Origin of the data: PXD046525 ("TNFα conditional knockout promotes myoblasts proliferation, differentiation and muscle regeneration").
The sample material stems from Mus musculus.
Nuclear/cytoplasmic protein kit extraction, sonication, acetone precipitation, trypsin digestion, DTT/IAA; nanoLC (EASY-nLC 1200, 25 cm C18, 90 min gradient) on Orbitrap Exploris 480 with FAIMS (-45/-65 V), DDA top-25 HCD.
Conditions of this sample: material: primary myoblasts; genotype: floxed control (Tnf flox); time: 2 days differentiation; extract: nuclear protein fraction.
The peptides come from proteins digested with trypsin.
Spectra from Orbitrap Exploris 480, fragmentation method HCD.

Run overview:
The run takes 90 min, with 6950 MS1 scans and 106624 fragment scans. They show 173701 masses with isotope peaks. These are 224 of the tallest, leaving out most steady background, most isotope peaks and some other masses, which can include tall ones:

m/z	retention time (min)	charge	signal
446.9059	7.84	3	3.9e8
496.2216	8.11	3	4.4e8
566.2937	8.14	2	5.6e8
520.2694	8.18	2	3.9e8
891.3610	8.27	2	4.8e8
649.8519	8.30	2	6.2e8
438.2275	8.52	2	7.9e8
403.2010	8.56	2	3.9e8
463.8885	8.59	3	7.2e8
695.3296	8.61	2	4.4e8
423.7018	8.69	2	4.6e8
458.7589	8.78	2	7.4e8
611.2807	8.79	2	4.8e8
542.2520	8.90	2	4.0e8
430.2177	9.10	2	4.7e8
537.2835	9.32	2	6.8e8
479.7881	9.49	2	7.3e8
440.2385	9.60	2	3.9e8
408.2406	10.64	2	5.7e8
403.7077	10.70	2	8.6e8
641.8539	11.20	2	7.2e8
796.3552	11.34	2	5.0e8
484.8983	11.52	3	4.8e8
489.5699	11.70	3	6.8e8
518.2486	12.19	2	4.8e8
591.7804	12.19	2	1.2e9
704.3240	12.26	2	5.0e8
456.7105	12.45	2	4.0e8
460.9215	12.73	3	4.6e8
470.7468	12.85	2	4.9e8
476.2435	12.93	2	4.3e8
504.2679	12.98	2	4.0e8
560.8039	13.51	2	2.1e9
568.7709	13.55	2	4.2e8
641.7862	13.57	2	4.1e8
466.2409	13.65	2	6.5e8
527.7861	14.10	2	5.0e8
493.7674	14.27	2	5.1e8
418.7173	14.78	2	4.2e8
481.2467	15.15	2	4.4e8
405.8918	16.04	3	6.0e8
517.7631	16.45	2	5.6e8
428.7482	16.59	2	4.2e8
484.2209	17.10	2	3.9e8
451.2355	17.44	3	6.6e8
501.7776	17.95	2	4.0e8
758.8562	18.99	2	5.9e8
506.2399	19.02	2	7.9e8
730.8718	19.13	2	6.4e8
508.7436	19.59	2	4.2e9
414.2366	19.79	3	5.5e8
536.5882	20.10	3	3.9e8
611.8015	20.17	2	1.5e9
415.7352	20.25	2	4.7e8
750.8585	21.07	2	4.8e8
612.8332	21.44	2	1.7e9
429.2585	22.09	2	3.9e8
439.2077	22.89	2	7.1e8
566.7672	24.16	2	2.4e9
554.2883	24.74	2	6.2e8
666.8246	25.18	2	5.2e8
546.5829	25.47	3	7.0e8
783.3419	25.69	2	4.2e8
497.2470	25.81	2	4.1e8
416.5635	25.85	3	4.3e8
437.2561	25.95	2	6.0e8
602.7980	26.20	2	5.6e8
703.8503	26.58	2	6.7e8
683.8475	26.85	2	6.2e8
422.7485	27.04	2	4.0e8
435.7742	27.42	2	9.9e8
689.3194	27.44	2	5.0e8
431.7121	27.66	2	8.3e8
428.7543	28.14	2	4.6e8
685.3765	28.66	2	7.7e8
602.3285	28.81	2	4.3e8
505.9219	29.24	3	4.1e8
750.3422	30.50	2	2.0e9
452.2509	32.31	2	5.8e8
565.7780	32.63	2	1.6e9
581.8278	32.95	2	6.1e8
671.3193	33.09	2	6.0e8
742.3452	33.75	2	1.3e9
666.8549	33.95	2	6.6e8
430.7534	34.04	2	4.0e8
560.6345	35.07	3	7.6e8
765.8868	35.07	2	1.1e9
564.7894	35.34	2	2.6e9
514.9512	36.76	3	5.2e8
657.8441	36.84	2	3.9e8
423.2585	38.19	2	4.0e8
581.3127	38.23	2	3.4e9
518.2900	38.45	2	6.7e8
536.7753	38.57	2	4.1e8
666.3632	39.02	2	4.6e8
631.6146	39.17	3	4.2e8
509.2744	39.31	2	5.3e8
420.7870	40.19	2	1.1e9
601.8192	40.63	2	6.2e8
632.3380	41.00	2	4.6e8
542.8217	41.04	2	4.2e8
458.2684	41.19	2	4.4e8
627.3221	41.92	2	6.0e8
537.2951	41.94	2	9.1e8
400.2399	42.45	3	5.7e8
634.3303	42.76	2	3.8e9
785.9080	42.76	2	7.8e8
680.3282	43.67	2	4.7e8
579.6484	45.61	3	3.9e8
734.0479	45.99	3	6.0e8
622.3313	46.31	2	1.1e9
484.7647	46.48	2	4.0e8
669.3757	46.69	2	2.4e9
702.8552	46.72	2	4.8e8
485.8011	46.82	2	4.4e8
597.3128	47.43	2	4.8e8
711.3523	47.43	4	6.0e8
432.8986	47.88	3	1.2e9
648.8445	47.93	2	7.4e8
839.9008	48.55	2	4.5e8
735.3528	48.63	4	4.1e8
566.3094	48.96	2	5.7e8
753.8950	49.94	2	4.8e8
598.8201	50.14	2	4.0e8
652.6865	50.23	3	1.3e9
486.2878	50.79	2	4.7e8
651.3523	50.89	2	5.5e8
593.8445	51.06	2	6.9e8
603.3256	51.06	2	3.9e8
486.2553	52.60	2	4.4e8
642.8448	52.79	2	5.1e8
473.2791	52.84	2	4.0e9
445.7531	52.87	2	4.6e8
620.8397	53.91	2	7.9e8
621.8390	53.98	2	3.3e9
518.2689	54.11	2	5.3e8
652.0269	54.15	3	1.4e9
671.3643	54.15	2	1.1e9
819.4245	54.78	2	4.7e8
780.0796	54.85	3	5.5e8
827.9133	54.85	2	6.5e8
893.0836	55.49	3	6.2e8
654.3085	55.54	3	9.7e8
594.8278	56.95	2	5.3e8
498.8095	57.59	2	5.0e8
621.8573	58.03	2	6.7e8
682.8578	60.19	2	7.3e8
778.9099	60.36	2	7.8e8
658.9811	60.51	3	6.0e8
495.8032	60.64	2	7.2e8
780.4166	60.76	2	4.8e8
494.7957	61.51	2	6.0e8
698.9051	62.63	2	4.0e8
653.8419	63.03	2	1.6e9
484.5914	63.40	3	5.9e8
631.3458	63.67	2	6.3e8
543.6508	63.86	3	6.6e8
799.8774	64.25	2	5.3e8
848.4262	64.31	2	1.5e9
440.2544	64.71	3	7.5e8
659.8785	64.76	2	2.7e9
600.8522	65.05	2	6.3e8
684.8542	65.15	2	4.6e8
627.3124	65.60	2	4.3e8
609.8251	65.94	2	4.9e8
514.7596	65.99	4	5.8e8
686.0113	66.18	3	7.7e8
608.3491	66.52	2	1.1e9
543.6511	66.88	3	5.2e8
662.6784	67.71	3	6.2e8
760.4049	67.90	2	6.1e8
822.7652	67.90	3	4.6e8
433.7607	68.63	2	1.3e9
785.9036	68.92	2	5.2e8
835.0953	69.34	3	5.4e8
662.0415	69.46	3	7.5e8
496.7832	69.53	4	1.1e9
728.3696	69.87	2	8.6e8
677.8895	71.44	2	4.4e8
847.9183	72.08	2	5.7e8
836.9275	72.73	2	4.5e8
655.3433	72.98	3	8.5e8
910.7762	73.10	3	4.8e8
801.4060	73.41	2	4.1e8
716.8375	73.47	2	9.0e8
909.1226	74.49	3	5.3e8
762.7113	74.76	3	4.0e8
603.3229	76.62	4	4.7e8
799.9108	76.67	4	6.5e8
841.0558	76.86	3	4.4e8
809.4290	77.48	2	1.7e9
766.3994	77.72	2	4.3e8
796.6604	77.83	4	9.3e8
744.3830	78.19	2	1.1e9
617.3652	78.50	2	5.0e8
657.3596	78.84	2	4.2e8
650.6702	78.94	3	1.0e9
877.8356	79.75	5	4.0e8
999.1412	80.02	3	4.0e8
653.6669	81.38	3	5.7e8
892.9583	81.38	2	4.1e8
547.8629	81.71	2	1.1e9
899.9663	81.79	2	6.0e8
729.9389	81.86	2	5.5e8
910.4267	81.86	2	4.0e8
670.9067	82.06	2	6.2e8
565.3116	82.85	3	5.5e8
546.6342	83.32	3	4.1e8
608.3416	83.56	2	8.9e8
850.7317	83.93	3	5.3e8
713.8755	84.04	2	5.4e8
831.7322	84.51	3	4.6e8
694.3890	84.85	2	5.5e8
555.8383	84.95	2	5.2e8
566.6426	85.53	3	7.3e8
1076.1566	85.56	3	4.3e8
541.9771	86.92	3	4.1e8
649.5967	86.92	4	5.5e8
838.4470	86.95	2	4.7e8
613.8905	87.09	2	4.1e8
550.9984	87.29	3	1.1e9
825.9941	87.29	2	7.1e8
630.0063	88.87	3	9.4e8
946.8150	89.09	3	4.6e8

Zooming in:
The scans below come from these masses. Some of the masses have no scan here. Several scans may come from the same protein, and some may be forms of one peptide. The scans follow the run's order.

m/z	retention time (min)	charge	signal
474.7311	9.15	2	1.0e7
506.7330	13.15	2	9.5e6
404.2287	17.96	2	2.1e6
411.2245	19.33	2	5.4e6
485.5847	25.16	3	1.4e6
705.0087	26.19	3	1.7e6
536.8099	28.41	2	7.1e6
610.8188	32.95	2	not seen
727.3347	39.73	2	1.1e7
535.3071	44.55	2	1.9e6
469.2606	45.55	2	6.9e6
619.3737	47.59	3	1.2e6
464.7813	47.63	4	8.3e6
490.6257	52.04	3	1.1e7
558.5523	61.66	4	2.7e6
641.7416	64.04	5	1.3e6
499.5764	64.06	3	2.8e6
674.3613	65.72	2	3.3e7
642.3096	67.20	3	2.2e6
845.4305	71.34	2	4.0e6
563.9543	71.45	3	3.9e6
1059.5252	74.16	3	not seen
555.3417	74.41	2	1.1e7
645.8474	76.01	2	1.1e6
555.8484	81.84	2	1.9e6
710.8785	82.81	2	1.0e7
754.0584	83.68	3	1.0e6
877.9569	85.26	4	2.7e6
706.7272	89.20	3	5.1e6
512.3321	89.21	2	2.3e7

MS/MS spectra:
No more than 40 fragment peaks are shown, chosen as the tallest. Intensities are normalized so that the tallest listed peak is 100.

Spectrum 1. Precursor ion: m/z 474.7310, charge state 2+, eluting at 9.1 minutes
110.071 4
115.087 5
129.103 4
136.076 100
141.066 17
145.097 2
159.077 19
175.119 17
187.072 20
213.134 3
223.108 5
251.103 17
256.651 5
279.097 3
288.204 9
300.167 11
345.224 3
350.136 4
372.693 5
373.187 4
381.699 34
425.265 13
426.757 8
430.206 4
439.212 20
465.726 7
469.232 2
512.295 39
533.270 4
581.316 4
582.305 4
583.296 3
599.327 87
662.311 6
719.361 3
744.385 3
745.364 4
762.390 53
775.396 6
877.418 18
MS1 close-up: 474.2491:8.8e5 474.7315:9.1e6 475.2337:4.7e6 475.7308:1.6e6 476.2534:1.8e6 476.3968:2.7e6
Peak labels: 110.071 (imm H); 136.076 (imm Y); 159.077 (a2+); 175.119 (y1+); 187.072 (b2+); 223.108 (internal-YS-CO); 251.103 (internal-YS); 256.651 (y4++); 279.097 (internal-DY); 288.204 (y2+); 300.167 (y5++); 350.136 (b3+); 372.693 (y6-H2O++); 373.187 (y6-NH3++); 381.699 (y6++); 425.265 (y3+); 430.206 (y7-H2O++); 439.212 (y7++); 465.726 (precursor-H2O++); 512.295 (y4+); 581.316 (y5-H2O+); 582.305 (y5-NH3+); 599.327 (y5+); 744.385 (y6-H2O+); 745.364 (y6-NH3+); 762.390 (y6+); 877.418 (y7+)
Interpretation: ADYSSHLR
Chance of being right: 99%
Also possible: nothing close

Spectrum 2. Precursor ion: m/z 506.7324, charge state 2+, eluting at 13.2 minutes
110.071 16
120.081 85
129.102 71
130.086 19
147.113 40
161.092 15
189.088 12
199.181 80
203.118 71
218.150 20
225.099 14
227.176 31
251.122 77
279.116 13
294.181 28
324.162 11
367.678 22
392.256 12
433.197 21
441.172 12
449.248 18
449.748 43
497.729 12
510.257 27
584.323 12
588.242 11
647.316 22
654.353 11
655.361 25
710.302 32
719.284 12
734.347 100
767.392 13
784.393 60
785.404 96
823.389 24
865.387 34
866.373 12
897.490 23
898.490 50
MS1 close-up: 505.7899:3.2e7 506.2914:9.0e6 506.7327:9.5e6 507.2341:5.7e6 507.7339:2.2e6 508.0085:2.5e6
Peak labels: 110.071 (imm H); 120.081 (imm F); 129.102 (y1-H2O+); 130.086 (y1-NH3+); 147.113 (y1+); 225.099 (internal-SH); 251.122 (a2+); 279.116 (b2+); 294.181 (y2+); 324.162 (y5++); 367.678 (y6++); 433.197 (y7++); 441.172 (internal-SHSE); 497.729 (precursor-H2O++); 510.257 (y4+); 647.316 (y5+); 719.284 (b6+); 734.347 (y6+); 865.387 (y7+)
Interpretation: FMSHSEFK
Chance of being right: 99%
Also possible: nothing close

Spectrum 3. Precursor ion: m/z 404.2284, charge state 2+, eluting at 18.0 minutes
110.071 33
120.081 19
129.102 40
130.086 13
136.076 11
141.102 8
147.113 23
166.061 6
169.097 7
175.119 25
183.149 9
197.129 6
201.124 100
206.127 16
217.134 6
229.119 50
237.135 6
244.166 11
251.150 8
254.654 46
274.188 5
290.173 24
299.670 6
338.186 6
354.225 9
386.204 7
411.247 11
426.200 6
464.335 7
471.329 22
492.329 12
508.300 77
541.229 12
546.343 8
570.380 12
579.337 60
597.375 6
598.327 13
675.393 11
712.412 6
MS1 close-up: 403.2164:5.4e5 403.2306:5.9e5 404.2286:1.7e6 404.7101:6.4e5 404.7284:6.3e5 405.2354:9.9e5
Peak labels: 110.071 (imm H); 141.102 (internal-AP-CO); 169.097 (internal-AP); 175.119 (y1+); 201.124 (a2+); 229.119 (b2+); 237.135 (internal-HV); 254.654 (y4++); 274.188 (y2+); 290.173 (y5++); 411.247 (y3+); 508.300 (y4+); 579.337 (y5+); 675.393 (y6-NH3+)
Interpretation: DIAPHVR
Chance of being right: 98%
Also possible: nothing close

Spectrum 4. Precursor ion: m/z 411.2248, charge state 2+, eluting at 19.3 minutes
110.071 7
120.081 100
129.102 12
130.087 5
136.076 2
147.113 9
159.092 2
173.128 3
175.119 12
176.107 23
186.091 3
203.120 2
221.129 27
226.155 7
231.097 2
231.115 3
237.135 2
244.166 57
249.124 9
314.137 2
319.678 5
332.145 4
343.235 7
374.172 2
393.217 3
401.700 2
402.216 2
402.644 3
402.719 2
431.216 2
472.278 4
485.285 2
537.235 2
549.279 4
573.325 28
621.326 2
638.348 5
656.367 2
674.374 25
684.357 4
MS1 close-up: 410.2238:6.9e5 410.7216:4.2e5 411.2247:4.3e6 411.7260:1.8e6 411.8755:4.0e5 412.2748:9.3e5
Peak labels: 120.081 (imm F); 129.102 (y1-H2O+); 130.087 (y1-NH3+); 147.113 (y1+); 221.129 (a2+); 226.155 (y2-H2O+); 231.097 (internal-TE); 231.115 (b2-H2O+); 244.166 (y2+); 249.124 (b2+); 314.137 (internal-TTE-H2O); 332.145 (internal-TTE); 343.235 (y3+); 402.216 (precursor-H2O++); 402.719 (precursor-H2O++ isotope); 431.216 (internal-TTEV); 472.278 (y4+); 573.325 (y5+); 656.367 (y6-H2O+); 674.374 (y6+)
Interpretation: FTTEVPK
Chance of being right: 99%
Also possible: nothing close

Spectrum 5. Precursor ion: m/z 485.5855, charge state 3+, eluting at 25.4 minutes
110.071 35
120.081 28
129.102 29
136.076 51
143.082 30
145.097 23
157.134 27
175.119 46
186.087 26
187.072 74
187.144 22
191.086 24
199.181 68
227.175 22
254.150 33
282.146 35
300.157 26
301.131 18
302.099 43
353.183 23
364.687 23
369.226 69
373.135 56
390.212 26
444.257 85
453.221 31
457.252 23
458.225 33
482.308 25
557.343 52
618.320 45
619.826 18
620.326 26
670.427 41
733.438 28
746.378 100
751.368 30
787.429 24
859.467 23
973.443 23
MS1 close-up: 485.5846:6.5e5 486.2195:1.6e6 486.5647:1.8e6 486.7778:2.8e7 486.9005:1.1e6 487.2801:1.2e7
Peak labels: 110.071 (imm H); 136.076 (imm Y); 175.119 (y1+); 301.131 (b2+); 369.226 (y3+); 482.308 (y4+); 973.443 (b9+)
Interpretation: YHIETGSGQLPPR
Chance of being right: 90%
Also possible: nothing close

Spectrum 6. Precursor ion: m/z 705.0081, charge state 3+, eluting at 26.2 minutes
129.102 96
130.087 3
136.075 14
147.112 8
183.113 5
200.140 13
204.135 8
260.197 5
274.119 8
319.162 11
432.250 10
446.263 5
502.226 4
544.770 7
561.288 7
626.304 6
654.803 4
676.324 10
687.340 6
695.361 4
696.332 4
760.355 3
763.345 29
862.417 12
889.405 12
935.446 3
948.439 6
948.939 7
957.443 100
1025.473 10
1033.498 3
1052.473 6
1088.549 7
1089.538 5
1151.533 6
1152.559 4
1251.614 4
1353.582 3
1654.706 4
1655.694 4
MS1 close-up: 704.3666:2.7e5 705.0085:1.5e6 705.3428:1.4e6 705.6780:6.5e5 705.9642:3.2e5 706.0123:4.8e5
Peak labels: 129.102 (y1-H2O+); 130.087 (y1-NH3+); 136.075 (imm Y); 147.112 (y1+); 183.113 (b2-NH3+); 200.140 (b2+); 260.197 (y2+); 446.263 (y4+); 544.770 (b9++); 561.288 (y5+); 626.304 (b10++); 676.324 (y6+); 763.345 (y7+); 862.417 (y8+); 948.439 (y16-H2O++); 948.939 (y16-NH3++); 957.443 (y16++); 1025.473 (y9+); 1088.549 (b9+); 1251.614 (b10+)
Interpretation: AKPVRDEYEYVSDDGELK
Chance of being right: 99%
Also possible: nothing close

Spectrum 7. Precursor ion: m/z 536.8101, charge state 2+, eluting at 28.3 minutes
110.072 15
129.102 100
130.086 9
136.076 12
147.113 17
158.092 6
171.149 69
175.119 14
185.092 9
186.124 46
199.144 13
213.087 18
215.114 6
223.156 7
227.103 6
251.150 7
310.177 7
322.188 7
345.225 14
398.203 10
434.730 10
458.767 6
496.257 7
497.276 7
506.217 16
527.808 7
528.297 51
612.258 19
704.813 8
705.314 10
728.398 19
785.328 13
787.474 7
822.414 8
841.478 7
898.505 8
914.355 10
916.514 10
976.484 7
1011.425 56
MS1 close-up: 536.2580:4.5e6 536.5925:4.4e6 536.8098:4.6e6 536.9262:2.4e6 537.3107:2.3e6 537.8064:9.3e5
Peak labels: 158.092 (y1-NH3+); 175.119 (y1+); 215.114 (y2-NH3+); 345.225 (y3+); 458.767 (y8++); 527.808 (precursor-H2O++); 528.297 (precursor-NH3++); 728.398 (b6+); 787.474 (y7+); 841.478 (b7+); 898.505 (b8+); 916.514 (y8+)
Interpretation: REILSELGR
Chance of being right: 99%
Also possible: nothing close

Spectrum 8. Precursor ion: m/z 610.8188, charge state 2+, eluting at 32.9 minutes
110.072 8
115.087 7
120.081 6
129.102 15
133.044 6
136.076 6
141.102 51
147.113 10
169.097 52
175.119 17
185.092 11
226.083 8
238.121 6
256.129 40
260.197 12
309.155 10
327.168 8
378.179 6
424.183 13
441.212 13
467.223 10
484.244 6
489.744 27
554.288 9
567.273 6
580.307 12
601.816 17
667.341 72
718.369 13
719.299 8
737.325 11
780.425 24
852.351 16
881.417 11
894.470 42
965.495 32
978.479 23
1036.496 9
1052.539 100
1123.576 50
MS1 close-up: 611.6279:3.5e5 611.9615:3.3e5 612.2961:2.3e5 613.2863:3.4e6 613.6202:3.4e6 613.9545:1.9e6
Peak labels: 136.076 (imm Y); 141.102 (a2+); 169.097 (b2+); 175.119 (y1+); 238.121 (b3-H2O+); 256.129 (b3+); 309.155 (b4-H2O+); 327.168 (b4+); 424.183 (b5-NH3+); 441.212 (b5+); 467.223 (y3+); 554.288 (b6+); 580.307 (y4+); 601.816 (precursor-H2O++); 667.341 (y5+); 780.425 (y6+); 894.470 (y7+); 965.495 (y8+); 1052.539 (y9+); 1123.576 (y10+)
Interpretation: PASANISLYER
Chance of being right: 99%
Also possible: nothing close

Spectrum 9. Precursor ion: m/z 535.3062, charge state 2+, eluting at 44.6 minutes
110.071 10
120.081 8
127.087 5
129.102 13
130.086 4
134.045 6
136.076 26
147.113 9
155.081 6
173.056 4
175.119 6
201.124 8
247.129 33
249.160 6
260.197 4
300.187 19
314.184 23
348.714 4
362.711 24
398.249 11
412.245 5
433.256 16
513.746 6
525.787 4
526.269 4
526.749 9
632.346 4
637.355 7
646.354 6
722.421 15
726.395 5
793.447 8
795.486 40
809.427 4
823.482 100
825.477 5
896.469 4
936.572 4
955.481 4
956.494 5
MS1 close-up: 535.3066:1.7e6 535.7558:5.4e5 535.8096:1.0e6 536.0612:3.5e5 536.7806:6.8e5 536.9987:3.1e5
Peak labels: 134.045 (y1+); 136.076 (imm Y); 247.129 (y2+); 249.160 (a2+); 314.184 (b5++); 362.711 (b6++); 412.245 (b7++); 433.256 (b3+); 637.355 (y6+); 795.486 (a7+); 823.482 (b7+); 936.572 (b8+)
Interpretation: LYRPPPVLD
Chance of being right: 99%
Also possible: nothing close

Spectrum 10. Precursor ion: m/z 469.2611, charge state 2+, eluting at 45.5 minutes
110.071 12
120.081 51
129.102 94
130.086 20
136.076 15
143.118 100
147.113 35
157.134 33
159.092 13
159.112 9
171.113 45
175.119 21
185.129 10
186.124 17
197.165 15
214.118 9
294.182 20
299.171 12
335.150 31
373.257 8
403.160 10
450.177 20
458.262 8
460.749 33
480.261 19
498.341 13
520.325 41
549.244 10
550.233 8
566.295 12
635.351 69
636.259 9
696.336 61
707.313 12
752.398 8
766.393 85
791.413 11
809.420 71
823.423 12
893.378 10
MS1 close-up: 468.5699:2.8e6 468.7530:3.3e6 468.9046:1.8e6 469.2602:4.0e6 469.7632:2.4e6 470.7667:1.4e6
Peak labels: 120.081 (imm F); 129.102 (y1-H2O+); 130.086 (y1-NH3+); 147.113 (y1+); 159.092 (imm W); 294.182 (y2+); 403.160 (internal-TDW); 458.262 (b4+); 460.749 (precursor-NH3++); 480.261 (y3+); 550.233 (internal-TDWF); 696.336 (y5+); 791.413 (b6+); 809.420 (y6+)
Interpretation: KLTDWFK
Chance of being right: 99%
Also possible: nothing close
Likely also present: AINVLGEASVDC(+57.02)R (3+), giving 175.119 (y1+); 185.129 (b2+); 299.171 (b3+); 335.150 (y2+); 450.177 (y3+); 549.244 (y4+); 707.313 (y6+); 893.378 (y8+)

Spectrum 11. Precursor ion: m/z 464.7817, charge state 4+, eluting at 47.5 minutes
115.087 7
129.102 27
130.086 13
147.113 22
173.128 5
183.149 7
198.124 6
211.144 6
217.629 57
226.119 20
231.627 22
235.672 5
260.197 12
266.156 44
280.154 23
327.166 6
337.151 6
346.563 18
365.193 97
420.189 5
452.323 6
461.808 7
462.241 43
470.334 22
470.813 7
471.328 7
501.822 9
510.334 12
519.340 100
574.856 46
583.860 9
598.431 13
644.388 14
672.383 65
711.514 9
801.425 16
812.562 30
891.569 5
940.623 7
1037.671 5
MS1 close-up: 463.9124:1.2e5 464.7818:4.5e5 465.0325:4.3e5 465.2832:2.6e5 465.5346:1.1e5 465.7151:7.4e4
Peak labels: 129.102 (y1-H2O+); 130.086 (y1-NH3+); 147.113 (y1+); 183.149 (internal-PL-CO); 198.124 (internal-PQ-CO); 211.144 (internal-PL); 226.119 (internal-PQ); 231.627 (b4-H2O++); 235.672 (y4++); 260.197 (y2+); 280.154 (b5-H2O++); 327.166 (internal-PQT); 346.563 (y9+++); 365.193 (b3-H2O+); 452.323 (y4-H2O+); 461.808 (y8-H2O++); 462.241 (b4-H2O+); 470.334 (y4+); 470.813 (y8++); 510.334 (y9-H2O++); 519.340 (y9++); 574.856 (y10-H2O++); 583.860 (y10++); 598.431 (y5+); 672.383 (b6-H2O+); 711.514 (y6+); 801.425 (b7-H2O+); 812.562 (y7+); 940.623 (y8+); 1037.671 (y9+)
Interpretation: EPRPPLEPQTIKPILK
Chance of being right: 99%
Also possible: nothing close

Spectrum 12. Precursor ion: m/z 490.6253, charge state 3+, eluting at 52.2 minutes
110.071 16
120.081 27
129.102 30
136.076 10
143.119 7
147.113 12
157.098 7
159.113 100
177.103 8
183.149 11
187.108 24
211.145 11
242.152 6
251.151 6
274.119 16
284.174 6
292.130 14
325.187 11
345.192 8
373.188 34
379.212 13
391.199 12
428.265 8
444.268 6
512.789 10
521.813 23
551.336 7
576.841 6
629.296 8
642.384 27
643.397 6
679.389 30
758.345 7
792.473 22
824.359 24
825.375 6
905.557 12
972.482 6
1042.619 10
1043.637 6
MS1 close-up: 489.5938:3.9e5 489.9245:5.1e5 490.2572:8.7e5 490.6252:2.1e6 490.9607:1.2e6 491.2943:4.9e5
Peak labels: none
Interpretation: unknown

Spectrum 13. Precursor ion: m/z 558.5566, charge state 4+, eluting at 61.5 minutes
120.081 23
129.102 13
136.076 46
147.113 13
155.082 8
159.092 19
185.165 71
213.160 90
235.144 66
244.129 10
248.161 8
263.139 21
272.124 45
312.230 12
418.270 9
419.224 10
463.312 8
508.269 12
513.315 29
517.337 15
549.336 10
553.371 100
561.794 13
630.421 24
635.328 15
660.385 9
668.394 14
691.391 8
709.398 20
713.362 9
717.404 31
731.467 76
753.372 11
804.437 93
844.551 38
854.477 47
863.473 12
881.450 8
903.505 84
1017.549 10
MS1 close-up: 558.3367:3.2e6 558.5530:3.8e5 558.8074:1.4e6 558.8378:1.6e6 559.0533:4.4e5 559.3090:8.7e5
Peak labels: 120.081 (imm F); 129.102 (y1-H2O+); 147.113 (y1+); 244.129 (y2-H2O+); 508.269 (y14+++); 561.794 (y10++); 635.328 (y11++); 691.391 (b7-H2O+); 709.398 (b7+); 753.372 (y6+); 863.473 (b9+)
Interpretation: ALRPPSSPGVFGALQSFKEDK
Chance of being right: 90%
Also possible: nothing close

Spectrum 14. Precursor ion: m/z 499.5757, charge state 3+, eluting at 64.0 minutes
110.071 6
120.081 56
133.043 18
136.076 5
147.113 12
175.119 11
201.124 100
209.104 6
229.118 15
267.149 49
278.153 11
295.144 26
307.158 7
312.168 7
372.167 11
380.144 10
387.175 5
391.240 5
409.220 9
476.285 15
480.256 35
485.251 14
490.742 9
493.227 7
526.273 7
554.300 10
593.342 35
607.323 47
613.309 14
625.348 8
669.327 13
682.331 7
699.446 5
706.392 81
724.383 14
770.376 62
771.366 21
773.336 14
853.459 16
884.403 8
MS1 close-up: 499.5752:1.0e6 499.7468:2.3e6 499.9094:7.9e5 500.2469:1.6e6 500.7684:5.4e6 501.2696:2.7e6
Peak labels: 110.071 (imm H); 120.081 (imm F); 133.043 (imm C(cam)); 136.076 (imm Y); 175.119 (y1+); 209.104 (b2+); 307.158 (b5++); 372.167 (b3+); 387.175 (b6++); 409.220 (y3+); 480.256 (y4+); 485.251 (b4+); 593.342 (y5+); 613.309 (b5+); 724.383 (y6+); 773.336 (b6+)
Interpretation: HAYLQC(+57.02)MLASFR
Chance of being right: 99%
Also possible: nothing close

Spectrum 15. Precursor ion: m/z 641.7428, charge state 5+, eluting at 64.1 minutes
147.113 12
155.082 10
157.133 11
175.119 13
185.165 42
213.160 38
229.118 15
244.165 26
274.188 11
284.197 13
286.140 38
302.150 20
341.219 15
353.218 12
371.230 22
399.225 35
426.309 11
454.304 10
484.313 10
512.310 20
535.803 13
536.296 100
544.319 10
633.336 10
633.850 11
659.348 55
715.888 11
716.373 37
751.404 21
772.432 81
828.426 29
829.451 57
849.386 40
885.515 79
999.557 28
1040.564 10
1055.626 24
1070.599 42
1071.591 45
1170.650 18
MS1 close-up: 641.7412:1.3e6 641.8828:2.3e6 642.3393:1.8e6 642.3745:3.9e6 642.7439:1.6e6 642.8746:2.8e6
Peak labels: 175.119 (y1+); 536.296 (y10-H2O++); 715.888 (y14++); 751.404 (y15++); 1071.591 (y10-H2O+)
Interpretation: GAAAQGQTHTVAVQAQALAAQAAVAAHAVQTHR
Chance of being right: 60%
Also possible: nothing close
Likely also present: IDGLLIDQIQR (2+), giving 229.118 (b2+); 286.140 (b3+); 399.225 (b4+); 512.310 (b5+); 544.319 (y4+); 659.348 (y5+); 772.432 (y6+); 885.515 (y7+); 1055.626 (y9+); 1170.650 (y10+)

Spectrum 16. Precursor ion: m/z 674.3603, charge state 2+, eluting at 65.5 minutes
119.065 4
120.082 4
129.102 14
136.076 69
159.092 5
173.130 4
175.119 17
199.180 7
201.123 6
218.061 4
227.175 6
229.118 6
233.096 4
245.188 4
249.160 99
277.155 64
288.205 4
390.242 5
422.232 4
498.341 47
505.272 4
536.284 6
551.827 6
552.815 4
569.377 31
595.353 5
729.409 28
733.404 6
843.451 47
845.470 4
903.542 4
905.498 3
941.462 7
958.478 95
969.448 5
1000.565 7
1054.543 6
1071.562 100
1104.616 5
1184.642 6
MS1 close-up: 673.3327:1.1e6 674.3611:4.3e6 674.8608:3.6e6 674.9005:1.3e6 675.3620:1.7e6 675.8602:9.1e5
Peak labels: 136.076 (imm Y); 175.119 (y1+); 199.180 (internal-LL-CO); 201.123 (internal-LD-CO); 227.175 (internal-LL); 229.118 (internal-LD); 249.160 (a2+); 277.155 (b2+); 288.205 (y2+); 390.242 (b3+); 422.232 (y7++); 498.341 (y4+); 536.284 (y9++); 569.377 (y5+); 729.409 (y6+); 843.451 (y7+); 958.478 (y8+); 1054.543 (y9-NH3+); 1071.562 (y9+); 1184.642 (y10+)
Interpretation: YLLDNC(+57.02)APLLR
Chance of being right: 99%
Also possible: nothing close

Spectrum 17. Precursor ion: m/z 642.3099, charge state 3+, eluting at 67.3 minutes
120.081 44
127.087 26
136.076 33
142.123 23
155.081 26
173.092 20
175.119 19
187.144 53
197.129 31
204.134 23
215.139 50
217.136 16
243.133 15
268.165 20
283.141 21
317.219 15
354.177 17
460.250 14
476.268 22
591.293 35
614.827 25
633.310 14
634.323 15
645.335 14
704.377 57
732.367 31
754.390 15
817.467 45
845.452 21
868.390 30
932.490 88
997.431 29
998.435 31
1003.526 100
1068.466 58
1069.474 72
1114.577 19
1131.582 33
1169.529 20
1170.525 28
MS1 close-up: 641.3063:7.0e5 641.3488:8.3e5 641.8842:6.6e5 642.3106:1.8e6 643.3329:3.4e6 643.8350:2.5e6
Peak labels: 136.076 (imm Y); 175.119 (y1+); 460.250 (y4+); 645.335 (y6+); 732.367 (y7+); 845.452 (y8+)
Interpretation: YSNEVQDMILSNAVADR
Chance of being right: 90%
Also possible: nothing close

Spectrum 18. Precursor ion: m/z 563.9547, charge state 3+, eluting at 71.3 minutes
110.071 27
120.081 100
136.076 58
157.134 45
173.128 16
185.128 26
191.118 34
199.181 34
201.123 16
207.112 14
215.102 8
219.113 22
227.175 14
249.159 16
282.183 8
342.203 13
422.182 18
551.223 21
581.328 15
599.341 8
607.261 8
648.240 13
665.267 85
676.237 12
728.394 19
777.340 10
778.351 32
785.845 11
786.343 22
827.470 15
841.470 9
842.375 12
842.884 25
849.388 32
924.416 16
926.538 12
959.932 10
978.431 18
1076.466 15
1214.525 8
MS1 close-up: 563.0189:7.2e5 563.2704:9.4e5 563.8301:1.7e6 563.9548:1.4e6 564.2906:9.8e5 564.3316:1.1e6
Peak labels: 199.181 (a2+); 227.175 (b2+); 342.203 (b3+); 422.182 (y3+); 551.223 (y4+); 581.328 (b6-H2O+); 599.341 (b6+); 648.240 (y5-NH3+); 665.267 (y5+); 778.351 (y6+); 841.470 (b8+); 849.388 (y7+); 978.431 (y8+)
Interpretation: ILDVASLEALNEC(+57.02)SR
Chance of being right: 99%
Also possible: nothing close

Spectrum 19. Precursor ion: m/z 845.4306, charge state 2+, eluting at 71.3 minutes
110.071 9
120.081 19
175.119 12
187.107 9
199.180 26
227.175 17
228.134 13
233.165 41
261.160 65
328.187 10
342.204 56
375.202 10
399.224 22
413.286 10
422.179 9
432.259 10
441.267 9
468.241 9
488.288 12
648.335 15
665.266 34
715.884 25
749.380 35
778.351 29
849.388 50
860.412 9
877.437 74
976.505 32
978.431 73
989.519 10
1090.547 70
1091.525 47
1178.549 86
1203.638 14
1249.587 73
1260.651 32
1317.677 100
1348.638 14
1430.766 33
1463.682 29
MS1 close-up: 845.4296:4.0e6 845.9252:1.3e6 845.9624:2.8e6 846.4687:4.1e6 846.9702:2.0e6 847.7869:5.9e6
Same neutral mass as scan 18, in a different charge state and at about the same time. Shared peaks include that scan's b2+, b3+, y3+, y5+, y6+, y7+ and y8+.
Peak labels: 175.119 (y1+); 199.180 (a2+); 227.175 (b2+); 228.134 (internal-LN); 328.187 (internal-LDV); 342.204 (b3+); 399.224 (internal-LDVA); 422.179 (y3+); 441.267 (b4+); 665.266 (y5+); 778.351 (y6+); 849.388 (y7+); 978.431 (y8+); 1091.525 (y9+); 1178.549 (y10+); 1249.587 (y11+); 1348.638 (y12+); 1463.682 (y13+)
Interpretation: ILDVASLEALNEC(+57.02)SR
Chance of being right: 99%
Also possible: nothing close
Likely also present: LFIGGLNVQTSESGLR (2+), giving 261.160 (b2+); 432.259 (y4+); 488.288 (b5+); 648.335 (y6+); 749.380 (y7+); 877.437 (y8+); 976.505 (y9+); 1090.547 (y10+); 1203.638 (y11+); 1260.651 (y12+); 1317.677 (y13+); 1430.766 (y14+)

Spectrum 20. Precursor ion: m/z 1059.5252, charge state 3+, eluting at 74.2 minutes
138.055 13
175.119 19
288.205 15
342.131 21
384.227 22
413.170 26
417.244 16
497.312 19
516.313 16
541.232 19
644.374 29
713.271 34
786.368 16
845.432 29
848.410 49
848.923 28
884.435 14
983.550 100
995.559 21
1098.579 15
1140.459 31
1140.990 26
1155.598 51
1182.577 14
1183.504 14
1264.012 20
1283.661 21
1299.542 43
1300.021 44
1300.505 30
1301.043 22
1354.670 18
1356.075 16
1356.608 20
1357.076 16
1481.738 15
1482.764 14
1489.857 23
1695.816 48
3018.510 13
Peak labels: 175.119 (y1+); 288.205 (y2+); 342.131 (internal-PDE); 384.227 (b4+); 417.244 (y3+); 497.312 (b5+); 516.313 (y4+); 644.374 (y6+); 848.410 (y16++); 983.550 (y9+); 995.559 (b10+); 1098.579 (y10+); 1155.598 (y11+); 1283.661 (y12+); 1481.738 (b15+); 1695.816 (y16+)
Interpretation: ALQALQAGELESQAAPDEAQGDPELGAVELR
Chance of being right: 90%
Also possible: nothing close

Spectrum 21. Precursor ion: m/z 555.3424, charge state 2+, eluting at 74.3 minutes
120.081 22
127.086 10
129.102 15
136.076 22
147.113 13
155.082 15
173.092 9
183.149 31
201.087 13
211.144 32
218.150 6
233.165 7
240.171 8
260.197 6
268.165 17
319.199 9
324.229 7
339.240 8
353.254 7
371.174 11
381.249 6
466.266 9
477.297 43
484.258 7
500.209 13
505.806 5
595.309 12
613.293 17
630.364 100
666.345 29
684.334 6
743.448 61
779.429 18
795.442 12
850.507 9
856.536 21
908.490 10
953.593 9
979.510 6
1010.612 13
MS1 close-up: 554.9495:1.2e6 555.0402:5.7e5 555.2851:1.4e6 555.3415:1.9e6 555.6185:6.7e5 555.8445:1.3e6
Peak labels: 127.086 (internal-GP-CO); 129.102 (a2+); 147.113 (y1+); 155.082 (internal-GP); 183.149 (internal-PI-CO); 211.144 (internal-PI); 260.197 (y2+); 268.165 (internal-GPI); 324.229 (internal-PII); 371.174 (internal-IPC(+57.02)); 381.249 (internal-GPII); 477.297 (y8++); 484.258 (internal-IIPC(+57.02)); 505.806 (y9++); 630.364 (y5+); 743.448 (y6+); 856.536 (y7+); 953.593 (y8+); 1010.612 (y9+)
Interpretation: VGPIIPC(+57.02)ILK
Chance of being right: 99%
Also possible: nothing close

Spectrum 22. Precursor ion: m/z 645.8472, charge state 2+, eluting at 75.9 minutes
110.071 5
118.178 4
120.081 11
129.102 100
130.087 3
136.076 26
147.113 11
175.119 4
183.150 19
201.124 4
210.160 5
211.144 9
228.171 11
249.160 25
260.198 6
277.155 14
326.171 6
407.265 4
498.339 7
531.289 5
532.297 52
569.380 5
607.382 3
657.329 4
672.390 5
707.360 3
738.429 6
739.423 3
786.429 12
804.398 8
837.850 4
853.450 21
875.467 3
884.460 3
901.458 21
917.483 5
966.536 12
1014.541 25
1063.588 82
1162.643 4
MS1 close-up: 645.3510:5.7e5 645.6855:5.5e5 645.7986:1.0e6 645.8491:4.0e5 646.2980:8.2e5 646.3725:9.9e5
Compared with scan 16, this peptide measures about 57.03 Da lighter. Recurring here: that scan's b2+, y1+, y4+ and y5+. Shifted by that mass: that scan's y6+ to 672.390, y7+ to 786.429, y8+ to 901.458, y9+ to 1014.541.
Peak labels: 136.076 (imm Y); 175.119 (y1+); 249.160 (a2+); 277.155 (b2+); 498.339 (y4+); 569.380 (y5+); 672.390 (y6+); 786.429 (y7+); 901.458 (y8+); 1014.541 (y9+)
Interpretation: YLLDNCAPLLR
Chance of being right: 99%
Also possible: nothing close

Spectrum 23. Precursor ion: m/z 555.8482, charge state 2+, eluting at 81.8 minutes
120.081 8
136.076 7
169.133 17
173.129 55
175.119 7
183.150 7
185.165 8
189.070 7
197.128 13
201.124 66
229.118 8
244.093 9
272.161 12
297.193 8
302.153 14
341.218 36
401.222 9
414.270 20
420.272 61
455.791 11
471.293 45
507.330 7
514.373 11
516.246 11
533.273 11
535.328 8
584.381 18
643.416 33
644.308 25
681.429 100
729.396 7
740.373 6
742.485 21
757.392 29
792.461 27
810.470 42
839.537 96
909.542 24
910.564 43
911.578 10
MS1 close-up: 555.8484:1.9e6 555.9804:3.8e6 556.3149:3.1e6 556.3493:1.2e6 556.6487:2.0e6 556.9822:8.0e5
Peak labels: 169.133 (internal-PV-CO); 173.129 (a2+); 175.119 (y1+); 197.128 (internal-PV); 201.124 (b2+); 229.118 (internal-VE); 272.161 (b3+); 420.272 (y7++); 455.791 (y8++); 514.373 (y4+); 643.416 (y5+); 742.485 (y6+); 839.537 (y7+); 910.564 (y8+)
Interpretation: SLAPVELLLR
Chance of being right: 99%
Also possible: nothing close
Likely also present: MGLVDQLVEPLGPGIK (3+), giving 189.070 (b2+); 302.153 (b3+); 401.222 (b4+); 414.270 (y4+); 471.293 (y5+); 516.246 (b5+); 584.381 (y6+); 644.308 (b6+); 681.429 (y7+); 757.392 (b7+); 810.470 (y8+); 909.542 (y9+)

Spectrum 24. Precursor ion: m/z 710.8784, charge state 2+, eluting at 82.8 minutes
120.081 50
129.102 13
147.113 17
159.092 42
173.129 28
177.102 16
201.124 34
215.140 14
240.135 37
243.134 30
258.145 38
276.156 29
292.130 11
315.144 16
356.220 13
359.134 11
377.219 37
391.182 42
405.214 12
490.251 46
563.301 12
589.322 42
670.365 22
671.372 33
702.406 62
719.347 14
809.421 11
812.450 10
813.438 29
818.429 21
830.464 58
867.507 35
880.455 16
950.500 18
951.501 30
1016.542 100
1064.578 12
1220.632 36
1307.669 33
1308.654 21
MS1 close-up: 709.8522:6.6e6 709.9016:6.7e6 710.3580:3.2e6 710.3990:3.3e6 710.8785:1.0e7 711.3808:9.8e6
Peak labels: 120.081 (imm F); 129.102 (y1-H2O+); 147.113 (y1+); 159.092 (imm W); 173.129 (a2+); 201.124 (b2+); 240.135 (b3-H2O+); 258.145 (b3+); 276.156 (y2+); 292.130 (internal-SGF); 315.144 (internal-WQ); 377.219 (a4+); 391.182 (y3+); 405.214 (b4+); 490.251 (y4+); 589.322 (y5+); 702.406 (y6+); 719.347 (b6+); 812.450 (y7-H2O+); 813.438 (y7-NH3+); 830.464 (y7+); 1016.542 (y8+); 1220.632 (y10+); 1307.669 (y11+)
Interpretation: LSGFWQLVVDEK
Chance of being right: 99%
Also possible: nothing close

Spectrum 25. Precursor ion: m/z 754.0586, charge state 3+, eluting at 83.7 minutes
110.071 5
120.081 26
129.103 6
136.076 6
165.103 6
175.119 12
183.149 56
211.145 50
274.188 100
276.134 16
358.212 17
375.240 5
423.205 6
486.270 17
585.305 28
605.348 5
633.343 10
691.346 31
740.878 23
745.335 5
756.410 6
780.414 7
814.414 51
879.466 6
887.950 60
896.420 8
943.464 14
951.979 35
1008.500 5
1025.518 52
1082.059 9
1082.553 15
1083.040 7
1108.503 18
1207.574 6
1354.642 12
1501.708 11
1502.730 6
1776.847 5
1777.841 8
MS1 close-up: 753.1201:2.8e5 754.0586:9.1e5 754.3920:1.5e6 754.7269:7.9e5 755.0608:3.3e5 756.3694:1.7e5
Peak labels: 120.081 (imm F); 175.119 (y1+); 183.149 (a2+); 211.145 (b2+); 274.188 (y2+); 276.134 (internal-FQ); 358.212 (b3+); 423.205 (internal-FQF); 486.270 (b4+); 585.305 (y10++); 605.348 (a5+); 633.343 (b5+); 691.346 (y12++); 740.878 (y13++); 756.410 (y6+); 780.414 (b6+); 814.414 (y14++); 887.950 (b15++); 943.464 (y16-NH3++); 951.979 (y16++); 1025.518 (y17++); 1082.059 (y18++); 1082.553 (y18++ isotope)
Interpretation: PLFQFFVPDALNDRNPDVR
Chance of being right: 99%
Also possible: nothing close

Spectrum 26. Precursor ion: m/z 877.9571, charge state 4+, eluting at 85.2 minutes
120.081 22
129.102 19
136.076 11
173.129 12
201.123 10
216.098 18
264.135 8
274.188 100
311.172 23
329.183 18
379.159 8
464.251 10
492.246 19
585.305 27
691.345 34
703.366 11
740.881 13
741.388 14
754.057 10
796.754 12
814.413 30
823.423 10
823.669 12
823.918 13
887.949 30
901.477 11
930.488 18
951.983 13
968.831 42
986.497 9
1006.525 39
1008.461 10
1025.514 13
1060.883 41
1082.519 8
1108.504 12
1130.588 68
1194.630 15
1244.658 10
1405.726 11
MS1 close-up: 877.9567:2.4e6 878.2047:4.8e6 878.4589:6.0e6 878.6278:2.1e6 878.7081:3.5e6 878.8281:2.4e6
Compared with scan 25, this peptide measures about 1248.65 Da heavier. The peaks in common include that scan's y2+, y10++, y12++, y13++, y14++, y16++ and y17++.
Peak labels: 120.081 (imm F); 136.076 (imm Y); 173.129 (a2+); 201.123 (b2+); 216.098 (internal-SQ); 274.188 (y2+); 311.172 (b3-H2O+); 329.183 (b3+); 379.159 (internal-SQY); 464.251 (a4+); 492.246 (b4+); 585.305 (y10++); 691.345 (y12++); 740.881 (y13++); 741.388 (y13++ isotope); 754.057 (y19+++); 796.754 (y20+++); 814.413 (y14++); 887.949 (y15++); 901.477 (y23+++); 930.488 (y24+++); 951.983 (y16++); 968.831 (y25+++); 1006.525 (y26+++); 1025.514 (y17++); 1060.883 (y27+++); 1130.588 (y19++); 1194.630 (y20++)
Interpretation: LSQYLDSSQVKPLFQFFVPDALNDRNPDVR
Chance of being right: 99%
Also possible: nothing close

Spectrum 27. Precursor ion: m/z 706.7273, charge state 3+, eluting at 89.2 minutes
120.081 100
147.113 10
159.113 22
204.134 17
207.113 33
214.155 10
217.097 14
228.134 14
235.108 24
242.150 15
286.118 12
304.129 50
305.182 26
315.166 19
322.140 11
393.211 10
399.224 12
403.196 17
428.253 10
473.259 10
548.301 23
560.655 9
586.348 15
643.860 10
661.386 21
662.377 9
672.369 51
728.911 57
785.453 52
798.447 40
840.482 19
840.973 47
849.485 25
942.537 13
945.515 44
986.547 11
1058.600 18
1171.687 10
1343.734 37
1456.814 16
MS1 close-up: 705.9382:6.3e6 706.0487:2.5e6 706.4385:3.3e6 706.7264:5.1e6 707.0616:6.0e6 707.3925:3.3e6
Peak labels: 120.081 (imm F); 147.113 (y1+); 204.134 (y2+); 207.113 (a2+); 214.155 (internal-QL-CO); 217.097 (b2-H2O+); 228.134 (internal-VQ); 235.108 (b2+); 242.150 (internal-QL); 304.129 (b3-H2O+); 305.182 (y3+); 315.166 (internal-SVQ); 322.140 (b3+); 399.224 (internal-LLGD); 403.196 (b4-H2O+); 428.253 (internal-SVQL); 473.259 (y9++); 548.301 (y6+); 586.348 (y11++); 643.860 (y12++); 661.386 (y7+); 672.369 (y13++); 728.911 (y14++); 785.453 (y15++); 798.447 (y8+); 840.482 (y16-H2O++); 840.973 (y16-NH3++); 849.485 (y16++); 942.537 (y18++); 945.515 (y9+); 1058.600 (y10+); 1171.687 (y11+); 1343.734 (y13+); 1456.814 (y14+)
Interpretation: FSSVQLLGDLLFHISGVTGK
Chance of being right: 99%
Also possible: nothing close

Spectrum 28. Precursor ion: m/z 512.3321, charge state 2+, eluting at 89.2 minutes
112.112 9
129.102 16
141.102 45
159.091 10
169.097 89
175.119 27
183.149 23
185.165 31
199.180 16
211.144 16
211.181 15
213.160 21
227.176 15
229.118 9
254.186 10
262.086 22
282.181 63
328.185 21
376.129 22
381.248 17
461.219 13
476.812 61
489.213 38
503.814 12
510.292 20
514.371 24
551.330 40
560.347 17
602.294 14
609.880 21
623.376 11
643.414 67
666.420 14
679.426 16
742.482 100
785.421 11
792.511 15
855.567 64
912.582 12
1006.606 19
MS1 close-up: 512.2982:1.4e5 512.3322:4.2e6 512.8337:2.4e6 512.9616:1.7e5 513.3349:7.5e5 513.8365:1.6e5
Relative to scan 23, the neutral mass is about 87.03 Da lighter. Shared peaks include scan 23's y1+, y4+, y5+ and y6+.
Peak labels: 175.119 (y1+); 254.186 (a3+); 282.181 (b3+); 381.248 (b4+); 503.814 (precursor-NH3++); 510.292 (b5+); 514.371 (y4+); 623.376 (b6+); 643.414 (y5+); 742.482 (y6+)
Interpretation: LAPVELLLR
Chance of being right: 95%
Also possible: nothing close

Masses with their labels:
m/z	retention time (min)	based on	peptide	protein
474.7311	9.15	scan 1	ADYSSHLR	Gcn1
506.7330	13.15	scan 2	FMSHSEFK	Gcn1
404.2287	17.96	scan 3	DIAPHVR	Gcn1
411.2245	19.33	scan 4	FTTEVPK	Gcn1
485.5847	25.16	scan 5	YHIETGSGQLPPR	Gcn1
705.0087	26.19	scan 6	AKPVRDEYEYVSDDGELK	Phf2
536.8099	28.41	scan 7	REILSELGR	Gcn1
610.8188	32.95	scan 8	PASANISLYER	Phf2
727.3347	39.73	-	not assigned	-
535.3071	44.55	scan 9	LYRPPPVLD	Gcn1
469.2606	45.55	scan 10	KLTDWFK	Gcn1
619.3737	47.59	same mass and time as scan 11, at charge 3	EPRPPLEPQTIKPILK	Gcn1
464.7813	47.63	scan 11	EPRPPLEPQTIKPILK	Gcn1
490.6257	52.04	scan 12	not assigned	-
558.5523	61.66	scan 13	ALRPPSSPGVFGALQSFKEDK	Phf2
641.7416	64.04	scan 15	GAAAQGQTHTVAVQAQALAAQAAVAAHAVQTHR (uncertain)	Pi4k2a, if the peptide is right
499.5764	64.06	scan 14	HAYLQC(+57.02)MLASFR	Gcn1
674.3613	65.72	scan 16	YLLDNC(+57.02)APLLR	Gcn1
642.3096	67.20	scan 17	YSNEVQDMILSNAVADR	Gcn1
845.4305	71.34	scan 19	ILDVASLEALNEC(+57.02)SR	Gcn1
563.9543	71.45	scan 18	ILDVASLEALNEC(+57.02)SR	Gcn1
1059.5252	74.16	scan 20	ALQALQAGELESQAAPDEAQGDPELGAVELR	Pkn1
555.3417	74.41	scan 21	VGPIIPC(+57.02)ILK	Gcn1
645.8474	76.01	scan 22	YLLDNCAPLLR	Gcn1
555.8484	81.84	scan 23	SLAPVELLLR	Pkn1
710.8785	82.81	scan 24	LSGFWQLVVDEK	Gcn1
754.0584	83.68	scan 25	PLFQFFVPDALNDRNPDVR	Gcn1
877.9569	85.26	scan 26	LSQYLDSSQVKPLFQFFVPDALNDRNPDVR	Gcn1
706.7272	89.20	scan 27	FSSVQLLGDLLFHISGVTGK	Gcn1
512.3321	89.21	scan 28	LAPVELLLR	Pkn1

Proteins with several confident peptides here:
- Scans 1, 2, 3, 4, 5, 7, 9, 10, 11, 14, 16, 17, 18, 19, 21, 22, 24, 25, 26 and 27: 18 peptides of Stalled ribosome sensor GCN1 (Gcn1, E9PVA8). These scans cover residues 27-35, 241-259, 417-430, 444-455, 510-521, 1209-1217, 1244-1273, 1747-1753, 1775-1784, 1833-1852, 2184-2191, 2505-2521, 2538-2550, 2580-2595 and 2635-2649 of its 2671 residues.
- Scans 6, 8 and 13: 3 peptides of Lysine-specific demethylase PHF2 (Phf2, Q9WTU0). These scans cover residues 273-283 and 645-683 of its 1096 residues.
- Scans 20, 23 and 28: 3 peptides of Serine/threonine-protein kinase N1 (Pkn1, P70268). These scans cover residues 69-78 and 187-217 of its 946 residues.